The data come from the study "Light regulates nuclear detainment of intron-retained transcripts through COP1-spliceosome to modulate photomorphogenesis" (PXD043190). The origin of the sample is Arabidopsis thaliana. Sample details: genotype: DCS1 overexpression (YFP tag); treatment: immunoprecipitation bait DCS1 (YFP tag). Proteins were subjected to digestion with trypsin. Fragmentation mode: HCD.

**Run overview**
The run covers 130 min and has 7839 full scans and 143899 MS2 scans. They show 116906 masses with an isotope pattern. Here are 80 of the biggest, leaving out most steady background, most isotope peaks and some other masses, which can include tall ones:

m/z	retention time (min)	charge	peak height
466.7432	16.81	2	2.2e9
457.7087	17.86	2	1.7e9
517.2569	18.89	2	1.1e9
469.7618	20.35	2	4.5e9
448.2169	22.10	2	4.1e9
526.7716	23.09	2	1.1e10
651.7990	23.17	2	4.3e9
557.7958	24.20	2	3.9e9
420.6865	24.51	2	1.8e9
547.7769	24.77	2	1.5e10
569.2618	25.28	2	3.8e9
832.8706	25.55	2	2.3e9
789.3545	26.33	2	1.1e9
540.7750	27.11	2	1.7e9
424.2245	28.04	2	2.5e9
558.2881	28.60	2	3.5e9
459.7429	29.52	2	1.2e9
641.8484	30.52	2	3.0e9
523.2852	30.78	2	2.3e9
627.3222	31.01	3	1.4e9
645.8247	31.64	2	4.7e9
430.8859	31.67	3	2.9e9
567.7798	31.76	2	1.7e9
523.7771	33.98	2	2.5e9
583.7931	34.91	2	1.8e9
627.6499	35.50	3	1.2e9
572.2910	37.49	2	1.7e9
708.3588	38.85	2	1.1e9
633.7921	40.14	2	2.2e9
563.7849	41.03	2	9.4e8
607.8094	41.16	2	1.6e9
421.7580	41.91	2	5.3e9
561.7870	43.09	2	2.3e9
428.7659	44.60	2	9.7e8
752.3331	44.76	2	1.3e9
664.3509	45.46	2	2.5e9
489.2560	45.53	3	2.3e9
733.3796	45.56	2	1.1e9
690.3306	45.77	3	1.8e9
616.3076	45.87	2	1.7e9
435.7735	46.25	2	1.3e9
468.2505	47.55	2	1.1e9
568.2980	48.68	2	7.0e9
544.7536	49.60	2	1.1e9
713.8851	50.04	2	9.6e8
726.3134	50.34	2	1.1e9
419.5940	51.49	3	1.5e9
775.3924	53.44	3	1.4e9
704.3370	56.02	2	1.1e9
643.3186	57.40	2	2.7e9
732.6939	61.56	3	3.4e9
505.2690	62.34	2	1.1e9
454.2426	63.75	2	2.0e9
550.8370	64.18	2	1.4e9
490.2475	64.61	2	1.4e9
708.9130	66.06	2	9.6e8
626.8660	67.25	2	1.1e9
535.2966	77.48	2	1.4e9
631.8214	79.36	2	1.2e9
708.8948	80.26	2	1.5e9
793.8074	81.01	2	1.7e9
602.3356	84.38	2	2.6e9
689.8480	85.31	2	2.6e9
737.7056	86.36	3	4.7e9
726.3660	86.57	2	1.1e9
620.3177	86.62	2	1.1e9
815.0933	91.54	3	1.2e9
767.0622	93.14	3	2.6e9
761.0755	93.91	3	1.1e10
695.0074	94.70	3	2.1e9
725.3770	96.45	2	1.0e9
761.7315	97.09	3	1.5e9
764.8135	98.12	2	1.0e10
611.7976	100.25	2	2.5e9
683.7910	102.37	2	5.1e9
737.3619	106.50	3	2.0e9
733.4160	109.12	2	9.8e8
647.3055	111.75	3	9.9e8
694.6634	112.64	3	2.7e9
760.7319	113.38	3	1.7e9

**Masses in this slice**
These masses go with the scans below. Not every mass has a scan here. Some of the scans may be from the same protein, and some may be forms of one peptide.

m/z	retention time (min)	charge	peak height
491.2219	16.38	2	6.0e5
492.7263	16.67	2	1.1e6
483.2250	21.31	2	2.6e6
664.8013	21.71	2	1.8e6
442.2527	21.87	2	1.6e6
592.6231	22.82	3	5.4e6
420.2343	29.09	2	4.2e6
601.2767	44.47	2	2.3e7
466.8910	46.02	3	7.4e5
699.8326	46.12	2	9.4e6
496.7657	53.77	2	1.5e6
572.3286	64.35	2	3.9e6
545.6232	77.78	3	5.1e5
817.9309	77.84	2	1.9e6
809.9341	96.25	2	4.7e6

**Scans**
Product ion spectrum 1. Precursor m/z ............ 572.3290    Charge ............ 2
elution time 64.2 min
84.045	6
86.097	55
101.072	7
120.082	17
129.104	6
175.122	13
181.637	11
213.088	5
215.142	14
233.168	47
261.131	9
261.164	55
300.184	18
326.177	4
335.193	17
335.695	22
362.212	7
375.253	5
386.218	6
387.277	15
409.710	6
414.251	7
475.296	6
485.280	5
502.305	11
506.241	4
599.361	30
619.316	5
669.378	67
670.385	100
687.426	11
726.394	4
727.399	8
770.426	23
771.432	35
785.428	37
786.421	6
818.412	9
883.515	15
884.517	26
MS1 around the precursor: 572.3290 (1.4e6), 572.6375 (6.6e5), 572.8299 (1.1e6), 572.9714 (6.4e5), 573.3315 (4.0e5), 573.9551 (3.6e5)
Peptide candidates:
  LFITPSAPAAR (confident)
Labelled peaks: y1 at 175.122, y4 at 414.251, y7 at 669.378, y7(2+) at 335.193, y8 at 770.426, y9 at 883.515, b2 at 261.164, b4 at 475.296, a2 at 233.168, internal-IT at 215.142, internal-FIT at 362.212, imm L/I at 86.097, imm F at 120.082

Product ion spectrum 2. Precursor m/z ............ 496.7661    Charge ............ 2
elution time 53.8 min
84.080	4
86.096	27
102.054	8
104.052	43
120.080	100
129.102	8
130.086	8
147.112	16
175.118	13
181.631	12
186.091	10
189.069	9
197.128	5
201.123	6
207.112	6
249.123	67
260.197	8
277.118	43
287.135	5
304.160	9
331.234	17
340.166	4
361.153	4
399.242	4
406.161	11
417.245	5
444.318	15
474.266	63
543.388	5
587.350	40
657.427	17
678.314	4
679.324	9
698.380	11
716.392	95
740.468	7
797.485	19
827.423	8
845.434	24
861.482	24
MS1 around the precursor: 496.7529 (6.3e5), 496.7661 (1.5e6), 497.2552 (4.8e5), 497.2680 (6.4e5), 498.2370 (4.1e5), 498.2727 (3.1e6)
Peptide candidates:
  MGM[Oxidation]NVLALK (confident)
Labelled peaks: y1 at 147.112, y2 at 260.197, y3 at 331.234, y4 at 444.318, y5 at 543.388, y6 at 657.427, y8 at 861.482, b2 at 189.069, y1-18 at 129.102, y1-17 at 130.086, y7-64 at 740.468, y8-64 at 797.485, internal-M[Oxidation]NV at 361.153, imm K-17 at 84.080, imm L/I at 86.096, imm M at 104.052

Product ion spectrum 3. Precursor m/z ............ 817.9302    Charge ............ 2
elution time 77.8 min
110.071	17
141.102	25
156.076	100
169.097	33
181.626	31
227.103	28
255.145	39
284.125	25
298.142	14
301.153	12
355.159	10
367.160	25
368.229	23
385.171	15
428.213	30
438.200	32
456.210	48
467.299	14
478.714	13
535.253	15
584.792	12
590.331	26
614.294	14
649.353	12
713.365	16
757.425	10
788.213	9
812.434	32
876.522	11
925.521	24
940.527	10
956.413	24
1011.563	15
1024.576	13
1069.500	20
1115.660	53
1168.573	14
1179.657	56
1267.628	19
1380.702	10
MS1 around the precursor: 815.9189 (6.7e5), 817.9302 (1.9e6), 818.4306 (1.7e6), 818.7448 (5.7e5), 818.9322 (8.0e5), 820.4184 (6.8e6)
Peptide candidates:
  APEGTPAAGGM[Oxidation]LVVIVH (fairly confident)
Labelled peaks: y1 at 156.076, y2 at 255.145, y3 at 368.229, y4 at 467.299, y9 at 940.527, y10 at 1011.563, y12 at 1179.657, y12(2+) at 590.331, b2 at 169.097, b3 at 298.142, b4 at 355.159, b5 at 456.210, b11 at 956.413, b12 at 1069.500, b13 at 1168.573, b14 at 1267.628, b15 at 1380.702, y12-64 at 1115.660, b5-18 at 438.200, b6-18 at 535.253, a2 at 141.102, a5 at 428.213, internal-PE at 227.103, internal-PEG at 284.125, internal-PEGT at 385.171, imm H at 110.071

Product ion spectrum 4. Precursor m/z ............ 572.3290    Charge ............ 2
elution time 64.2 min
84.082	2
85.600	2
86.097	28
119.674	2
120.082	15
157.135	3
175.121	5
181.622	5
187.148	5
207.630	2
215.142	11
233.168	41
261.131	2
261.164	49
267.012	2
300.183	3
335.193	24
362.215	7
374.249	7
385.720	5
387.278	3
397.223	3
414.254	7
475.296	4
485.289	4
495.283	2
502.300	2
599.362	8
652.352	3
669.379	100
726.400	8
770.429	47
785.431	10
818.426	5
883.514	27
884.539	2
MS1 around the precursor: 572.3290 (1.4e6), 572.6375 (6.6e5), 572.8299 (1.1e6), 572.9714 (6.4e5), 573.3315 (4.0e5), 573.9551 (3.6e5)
The same precursor as scan 1 and at about the same time. Shared peaks include scan 1's b2, b4, y1, y4, y7, y7(2+), y8 and y9.
Peptide candidates:
  LFITPSAPAAR (confident)
Labelled peaks: y1 at 175.121, y4 at 414.254, y5 at 485.289, y7 at 669.379, y7(2+) at 335.193, y8 at 770.429, y8(2+) at 385.720, y9 at 883.514, b2 at 261.164, b3 at 374.249, b4 at 475.296, y4-17 at 397.223, y7-17 at 652.352, a2 at 233.168, internal-IT-28 at 187.148, internal-IT at 215.142, internal-FIT at 362.215, imm L/I at 86.097, imm F at 120.082

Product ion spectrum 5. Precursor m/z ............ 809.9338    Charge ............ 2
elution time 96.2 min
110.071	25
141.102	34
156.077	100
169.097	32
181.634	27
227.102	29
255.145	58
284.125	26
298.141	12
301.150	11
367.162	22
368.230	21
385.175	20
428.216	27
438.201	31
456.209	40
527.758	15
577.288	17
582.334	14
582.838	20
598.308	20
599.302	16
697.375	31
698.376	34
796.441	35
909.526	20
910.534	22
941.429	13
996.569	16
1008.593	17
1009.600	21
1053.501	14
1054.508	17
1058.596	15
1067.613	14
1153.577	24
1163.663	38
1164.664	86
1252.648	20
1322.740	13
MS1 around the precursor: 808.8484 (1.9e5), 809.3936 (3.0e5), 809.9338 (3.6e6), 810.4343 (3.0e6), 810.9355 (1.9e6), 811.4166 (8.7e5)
Compared with scan 3, the neutral mass is about 15.99 Da lighter. Recurring here: scan 3's b2, b3, b5, y1, y2 and y3. Shifted by that mass, divided by the ion's charge: that scan's b12 to 1053.501, y12 to 1163.663, y12(2+) to 582.334.
Peptide candidates:
  APEGTPAAGGMLVVIVH (fairly confident)
Labelled peaks: y1 at 156.077, y2 at 255.145, y3 at 368.230, y12 at 1163.663, y12(2+) at 582.334, b2 at 169.097, b3 at 298.141, b5 at 456.209, b12 at 1053.501, b5-18 at 438.201, a2 at 141.102, a5 at 428.216, internal-PEG at 284.125, internal-PEGT at 385.175, imm H at 110.071, y12(2+) iso1 at 582.838, b12 iso1 at 1054.508

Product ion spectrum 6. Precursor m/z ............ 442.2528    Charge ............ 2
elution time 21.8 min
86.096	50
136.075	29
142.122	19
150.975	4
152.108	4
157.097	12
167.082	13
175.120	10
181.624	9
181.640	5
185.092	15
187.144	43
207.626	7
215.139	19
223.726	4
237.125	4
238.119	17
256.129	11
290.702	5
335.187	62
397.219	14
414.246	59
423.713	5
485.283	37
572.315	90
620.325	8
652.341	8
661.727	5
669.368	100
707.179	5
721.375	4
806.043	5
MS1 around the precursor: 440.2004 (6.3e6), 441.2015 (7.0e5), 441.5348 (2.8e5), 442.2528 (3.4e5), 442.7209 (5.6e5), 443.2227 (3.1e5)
Compared with scan 1, this peptide measures about 260.15 Da lighter. The peaks in common include that scan's y1, y4, y7 and y7(2+). Shifted by that mass: that scan's b4 to 215.139 (b2 here).
Peptide candidates:
  ITPSAPAAR (confident)
Labelled peaks: y1 at 175.120, y4 at 414.246, y4(2+) at 207.626, y5 at 485.283, y6 at 572.315, y7 at 669.368, y7(2+) at 335.187, b2 at 215.139, y4-17 at 397.219, y7-17 at 652.341, a2 at 187.144, internal-PS-28 at 157.097, internal-PS-18 at 167.082, internal-PS at 185.092, internal-PSA-18 at 238.119, internal-PSA at 256.129, imm L/I at 86.096

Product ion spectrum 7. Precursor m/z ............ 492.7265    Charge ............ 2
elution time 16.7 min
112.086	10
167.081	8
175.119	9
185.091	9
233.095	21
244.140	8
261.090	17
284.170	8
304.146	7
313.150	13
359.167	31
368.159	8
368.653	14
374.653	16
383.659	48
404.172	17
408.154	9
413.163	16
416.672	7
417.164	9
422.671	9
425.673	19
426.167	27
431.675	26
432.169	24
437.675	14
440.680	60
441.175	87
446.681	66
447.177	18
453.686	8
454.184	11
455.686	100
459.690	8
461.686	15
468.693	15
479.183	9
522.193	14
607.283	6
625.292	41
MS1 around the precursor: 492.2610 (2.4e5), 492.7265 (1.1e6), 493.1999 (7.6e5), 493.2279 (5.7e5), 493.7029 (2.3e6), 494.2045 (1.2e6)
Peptide candidates:
  EMVPDEHK (fairly confident)
Labelled peaks: y2 at 284.170, y5 at 625.292, y5(2+) at 313.150, b2 at 261.090, y5-18 at 607.283, y5-18(2+) at 304.146, a2 at 233.095

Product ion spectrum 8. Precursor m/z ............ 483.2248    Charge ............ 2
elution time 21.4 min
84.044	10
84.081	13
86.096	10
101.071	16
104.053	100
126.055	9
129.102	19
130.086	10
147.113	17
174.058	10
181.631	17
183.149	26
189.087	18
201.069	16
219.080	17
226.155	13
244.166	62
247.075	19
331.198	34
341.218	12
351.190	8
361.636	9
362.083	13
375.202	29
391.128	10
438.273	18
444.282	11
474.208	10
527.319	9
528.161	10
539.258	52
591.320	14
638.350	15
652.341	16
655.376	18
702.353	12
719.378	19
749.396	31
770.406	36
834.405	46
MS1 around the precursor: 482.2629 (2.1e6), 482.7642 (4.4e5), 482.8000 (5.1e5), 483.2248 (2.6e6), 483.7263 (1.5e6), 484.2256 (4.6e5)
Peptide candidates:
  MDQM[Oxidation]LSPK (confident)
Labelled peaks: y1 at 147.113, y2 at 244.166, y3 at 331.198, y4 at 444.282, y5 at 591.320, y6 at 719.378, y7 at 834.405, b2 at 247.075, y1-18 at 129.102, y1-17 at 130.086, y2-18 at 226.155, y5-64 at 527.319, y6-64 at 655.376, y6-17 at 702.353, y6-18(2+) at 351.190, y7-64 at 770.406, a2 at 219.080, internal-DQM[Oxidation] at 391.128, imm Q-17 at 84.044, imm K-17 at 84.081, imm L/I at 86.096, imm Q at 101.071, imm M at 104.053

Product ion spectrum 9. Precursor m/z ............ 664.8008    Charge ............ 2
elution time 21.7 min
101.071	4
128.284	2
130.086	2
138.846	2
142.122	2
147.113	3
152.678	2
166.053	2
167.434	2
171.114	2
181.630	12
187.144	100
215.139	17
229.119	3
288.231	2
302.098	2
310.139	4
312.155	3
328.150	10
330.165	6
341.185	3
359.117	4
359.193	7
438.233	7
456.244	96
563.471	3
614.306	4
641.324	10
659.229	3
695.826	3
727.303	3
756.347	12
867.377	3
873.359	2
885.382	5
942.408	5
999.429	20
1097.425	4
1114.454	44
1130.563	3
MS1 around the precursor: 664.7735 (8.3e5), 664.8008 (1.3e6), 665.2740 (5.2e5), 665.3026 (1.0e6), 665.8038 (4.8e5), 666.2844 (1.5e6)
Peptide candidates:
  TLDGGEDGQPPDK (confident)
Labelled peaks: y1 at 147.113, y3 at 359.193, y4 at 456.244, y6 at 641.324, y7 at 756.347, y8 at 885.382, y9 at 942.408, y10 at 999.429, y11 at 1114.454, b2 at 215.139, b3 at 330.165, b9 at 873.359, y1-17 at 130.086, y3-18 at 341.185, y4-18 at 438.233, y8-18 at 867.377, y11-17 at 1097.425, b3-18 at 312.155, b8-18 at 727.303, a2 at 187.144, internal-LD at 229.119, internal-GED at 302.098, internal-PPD at 310.139, internal-DGGE at 359.117, imm Q at 101.071

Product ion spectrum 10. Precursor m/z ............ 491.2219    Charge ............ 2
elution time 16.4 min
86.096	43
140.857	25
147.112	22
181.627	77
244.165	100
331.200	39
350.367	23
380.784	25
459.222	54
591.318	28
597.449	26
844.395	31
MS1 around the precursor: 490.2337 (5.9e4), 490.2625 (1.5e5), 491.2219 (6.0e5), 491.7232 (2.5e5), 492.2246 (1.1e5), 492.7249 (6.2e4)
Relative to scan 8, this peptide measures about 15.99 Da heavier. Recurring here: that scan's y1, y2, y3 and y5.
Peptide candidates:
  M[Oxidation]DQM[Oxidation]LSPK (confident)
Labelled peaks: y1 at 147.112, y2 at 244.165, y3 at 331.200, y5 at 591.318, parent-64(2+) at 459.222, imm L/I at 86.096

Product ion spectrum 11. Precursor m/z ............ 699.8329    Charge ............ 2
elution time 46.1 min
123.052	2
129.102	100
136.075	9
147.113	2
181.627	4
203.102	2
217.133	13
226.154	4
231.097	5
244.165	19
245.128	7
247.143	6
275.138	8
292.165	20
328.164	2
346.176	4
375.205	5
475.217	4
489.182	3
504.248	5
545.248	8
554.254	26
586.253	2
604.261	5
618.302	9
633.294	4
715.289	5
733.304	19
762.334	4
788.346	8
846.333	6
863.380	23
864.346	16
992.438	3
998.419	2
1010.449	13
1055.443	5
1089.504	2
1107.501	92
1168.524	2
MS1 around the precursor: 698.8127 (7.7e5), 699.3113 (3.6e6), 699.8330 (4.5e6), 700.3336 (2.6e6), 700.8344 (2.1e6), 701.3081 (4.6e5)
Peptide candidates:
  YKPFTEEEMPK (confident)
Labelled peaks: y1 at 147.113, y2 at 244.165, y3 at 375.205, y4 at 504.248, y5 at 633.294, y6 at 762.334, y7 at 863.380, y8 at 1010.449, y9 at 1107.501, y9(2+) at 554.254, y10(2+) at 618.302, b2 at 292.165, y1-18 at 129.102, y2-18 at 226.154, y8-18 at 992.438, y9-18(2+) at 545.248, b2-17 at 275.138, internal-TE-28 at 203.102, internal-PF-28 at 217.133, internal-TE at 231.097, internal-PF at 245.128, internal-PFT-18 at 328.164, internal-PFT at 346.176, internal-PFTE at 475.217, internal-TEEE at 489.182, internal-PFTEE at 604.261, internal-PFTEEE at 733.304, imm Y at 136.075

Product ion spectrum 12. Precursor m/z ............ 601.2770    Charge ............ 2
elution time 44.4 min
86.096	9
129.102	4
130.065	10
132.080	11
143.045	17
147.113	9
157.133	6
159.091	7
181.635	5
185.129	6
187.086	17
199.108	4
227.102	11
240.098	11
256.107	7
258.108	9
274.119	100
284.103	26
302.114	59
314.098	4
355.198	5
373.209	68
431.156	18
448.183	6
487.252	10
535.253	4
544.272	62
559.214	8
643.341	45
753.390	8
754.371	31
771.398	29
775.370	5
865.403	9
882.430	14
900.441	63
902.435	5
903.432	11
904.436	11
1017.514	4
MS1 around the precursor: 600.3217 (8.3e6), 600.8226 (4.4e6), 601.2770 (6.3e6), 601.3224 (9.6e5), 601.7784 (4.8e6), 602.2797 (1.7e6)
Peptide candidates:
  DWEQVGNPEK (confident)
Labelled peaks: y1 at 147.113, y3 at 373.209, y4 at 487.252, y5 at 544.272, y6 at 643.341, y7 at 771.398, y8 at 900.441, b2 at 302.114, b3 at 431.156, b4 at 559.214, y1-18 at 129.102, y3-18 at 355.198, y7-18 at 753.390, y7-17 at 754.371, y8-18 at 882.430, y9-17(2+) at 535.253, b2-18 at 284.103, a2 at 274.119, internal-PE-28 at 199.108, internal-PE at 227.102, internal-EQ-18 at 240.098, internal-EQ at 258.108, imm W at 159.091

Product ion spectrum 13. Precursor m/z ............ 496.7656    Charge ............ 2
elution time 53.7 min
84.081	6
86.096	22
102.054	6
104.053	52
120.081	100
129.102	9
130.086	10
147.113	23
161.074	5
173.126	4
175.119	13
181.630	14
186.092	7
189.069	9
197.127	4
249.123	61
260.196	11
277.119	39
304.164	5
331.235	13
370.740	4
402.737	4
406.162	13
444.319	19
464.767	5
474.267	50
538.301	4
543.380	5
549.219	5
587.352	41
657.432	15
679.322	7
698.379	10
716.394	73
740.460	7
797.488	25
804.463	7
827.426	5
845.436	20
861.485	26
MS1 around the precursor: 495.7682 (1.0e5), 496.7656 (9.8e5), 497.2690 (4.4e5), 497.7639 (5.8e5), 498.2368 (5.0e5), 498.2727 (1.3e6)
Same precursor as scan 2 and at about the same time. Recurring here: that scan's b2, y1, y2, y3, y4, y5, y6 and y8.
Peptide candidates:
  MGM[Oxidation]NVLALK (confident)
Labelled peaks: y1 at 147.113, y2 at 260.196, y3 at 331.235, y4 at 444.319, y5 at 543.380, y6 at 657.432, y7 at 804.463, y7(2+) at 402.737, y8 at 861.485, b2 at 189.069, b5 at 549.219, y1-18 at 129.102, y1-17 at 130.086, y8-64 at 797.488, a2 at 161.074, parent-64(2+) at 464.767, imm K-17 at 84.081, imm L/I at 86.096, imm M at 104.053

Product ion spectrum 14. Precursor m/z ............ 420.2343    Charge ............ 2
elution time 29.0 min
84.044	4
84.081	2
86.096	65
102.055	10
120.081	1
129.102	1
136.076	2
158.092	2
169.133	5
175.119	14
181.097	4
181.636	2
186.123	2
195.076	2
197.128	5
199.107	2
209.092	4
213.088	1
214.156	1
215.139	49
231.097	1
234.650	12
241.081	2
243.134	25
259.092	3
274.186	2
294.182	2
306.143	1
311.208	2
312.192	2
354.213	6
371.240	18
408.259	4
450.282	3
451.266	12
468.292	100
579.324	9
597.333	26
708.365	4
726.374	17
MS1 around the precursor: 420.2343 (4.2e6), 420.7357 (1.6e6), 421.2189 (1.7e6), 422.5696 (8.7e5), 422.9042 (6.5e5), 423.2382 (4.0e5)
Peptide candidates:
  LEEPPVR (confident)
Labelled peaks: y1 at 175.119, y2 at 274.186, y3 at 371.240, y4 at 468.292, y4(2+) at 234.650, y5 at 597.333, y6 at 726.374, b2 at 243.134, y1-17 at 158.092, y3-17 at 354.213, y4-18 at 450.282, y4-17 at 451.266, y5-18 at 579.324, y6-18 at 708.365, a2 at 215.139, internal-PV-28 at 169.133, internal-PV at 197.128, internal-EE-28 at 231.097, internal-EE-18 at 241.081, internal-EE at 259.092, internal-PPV at 294.182, imm E-18 at 84.044, imm L/I at 86.096, imm E at 102.055

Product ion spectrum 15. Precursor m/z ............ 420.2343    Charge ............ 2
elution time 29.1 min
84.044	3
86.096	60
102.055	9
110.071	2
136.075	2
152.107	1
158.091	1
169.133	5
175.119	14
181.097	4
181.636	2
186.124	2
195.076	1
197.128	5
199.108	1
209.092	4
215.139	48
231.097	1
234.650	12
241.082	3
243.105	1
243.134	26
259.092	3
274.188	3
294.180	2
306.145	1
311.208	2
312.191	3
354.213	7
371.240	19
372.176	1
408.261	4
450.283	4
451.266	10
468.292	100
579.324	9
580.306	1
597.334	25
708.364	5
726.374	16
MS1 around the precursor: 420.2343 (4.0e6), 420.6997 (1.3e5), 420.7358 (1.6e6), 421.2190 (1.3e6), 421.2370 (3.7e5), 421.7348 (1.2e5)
Same precursor as scan 14 and at about the same time. Shared peaks include scan 14's b2, y1, y2, y3, y4, y4(2+), y5 and y6.
Peptide candidates:
  LEEPPVR (confident)
Labelled peaks: y1 at 175.119, y2 at 274.188, y3 at 371.240, y4 at 468.292, y4(2+) at 234.650, y5 at 597.334, y6 at 726.374, b2 at 243.134, b3 at 372.176, y1-17 at 158.091, y3-17 at 354.213, y4-18 at 450.283, y4-17 at 451.266, y5-18 at 579.324, y5-17 at 580.306, y6-18 at 708.364, a2 at 215.139, internal-PV-28 at 169.133, internal-PV at 197.128, internal-EE-28 at 231.097, internal-EE-18 at 241.082, internal-EE at 259.092, internal-PPV at 294.180, imm E-18 at 84.044, imm L/I at 86.096, imm E at 102.055

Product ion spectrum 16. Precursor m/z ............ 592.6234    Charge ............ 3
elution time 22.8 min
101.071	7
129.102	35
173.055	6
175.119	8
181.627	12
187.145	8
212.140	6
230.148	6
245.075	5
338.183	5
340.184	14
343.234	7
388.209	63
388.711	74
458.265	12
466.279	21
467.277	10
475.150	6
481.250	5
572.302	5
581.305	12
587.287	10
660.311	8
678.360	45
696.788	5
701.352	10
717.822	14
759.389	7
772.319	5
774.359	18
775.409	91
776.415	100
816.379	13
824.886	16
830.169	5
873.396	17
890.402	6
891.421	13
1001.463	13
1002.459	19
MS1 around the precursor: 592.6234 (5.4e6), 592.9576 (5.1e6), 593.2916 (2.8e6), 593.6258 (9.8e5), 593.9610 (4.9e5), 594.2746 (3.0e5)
Peptide candidates:
  KTLDGGEDGQPPDKYR (confident)
Labelled peaks: y1 at 175.119, y2 at 338.183, y3 at 466.279, y4 at 581.305, y5 at 678.360, y6 at 775.409, y6(2+) at 388.209, b2 at 230.148, b3 at 343.234, b4 at 458.265, b6 at 572.302, b7 at 701.352, b8 at 816.379, b9 at 873.396, b10 at 1001.463, b2-18 at 212.140, internal-DG at 173.055, internal-ED at 245.075, imm Q at 101.071

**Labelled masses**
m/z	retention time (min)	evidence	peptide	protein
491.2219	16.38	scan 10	M[Oxidation]DQM[Oxidation]LSPK	HPP transmembrane region domain-containing protein (Q8LAK4)
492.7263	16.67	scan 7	EMVPDEHK	SYT1
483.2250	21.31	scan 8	MDQM[Oxidation]LSPK	HPP transmembrane region domain-containing protein (Q8LAK4)
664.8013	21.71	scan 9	TLDGGEDGQPPDK	SYT1
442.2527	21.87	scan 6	ITPSAPAAR	HPP transmembrane region domain-containing protein (Q8LAK4)
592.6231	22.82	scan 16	KTLDGGEDGQPPDKYR	SYT1
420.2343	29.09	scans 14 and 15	LEEPPVR	SYT1
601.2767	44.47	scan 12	DWEQVGNPEK	SYT1
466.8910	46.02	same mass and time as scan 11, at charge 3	YKPFTEEEMPK	SYT1
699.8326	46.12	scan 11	YKPFTEEEMPK	SYT1
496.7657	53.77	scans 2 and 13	MGM[Oxidation]NVLALK	SYT1
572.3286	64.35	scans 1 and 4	LFITPSAPAAR	HPP transmembrane region domain-containing protein (Q8LAK4)
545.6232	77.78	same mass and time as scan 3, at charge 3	APEGTPAAGGM[Oxidation]LVVIVH	SYT1
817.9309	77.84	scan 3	APEGTPAAGGM[Oxidation]LVVIVH	SYT1
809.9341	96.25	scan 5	APEGTPAAGGMLVVIVH	SYT1

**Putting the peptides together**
- Scans 1, 4, 6, 8 and 10: 3 peptides of HPP transmembrane region domain-containing protein (Q8LAK4). These scans cover residues 112-119 and 135-145 of its 243 residues.
- Scans 2, 3, 5, 7, 9, 11, 12, 13, 14, 15 and 16: 8 peptides of Synaptotagmin-1 (SYT1, Q9SKR2). These scans cover residues 332-358, 366-381, 390-400, 411-427 and 472-478 of its 541 residues.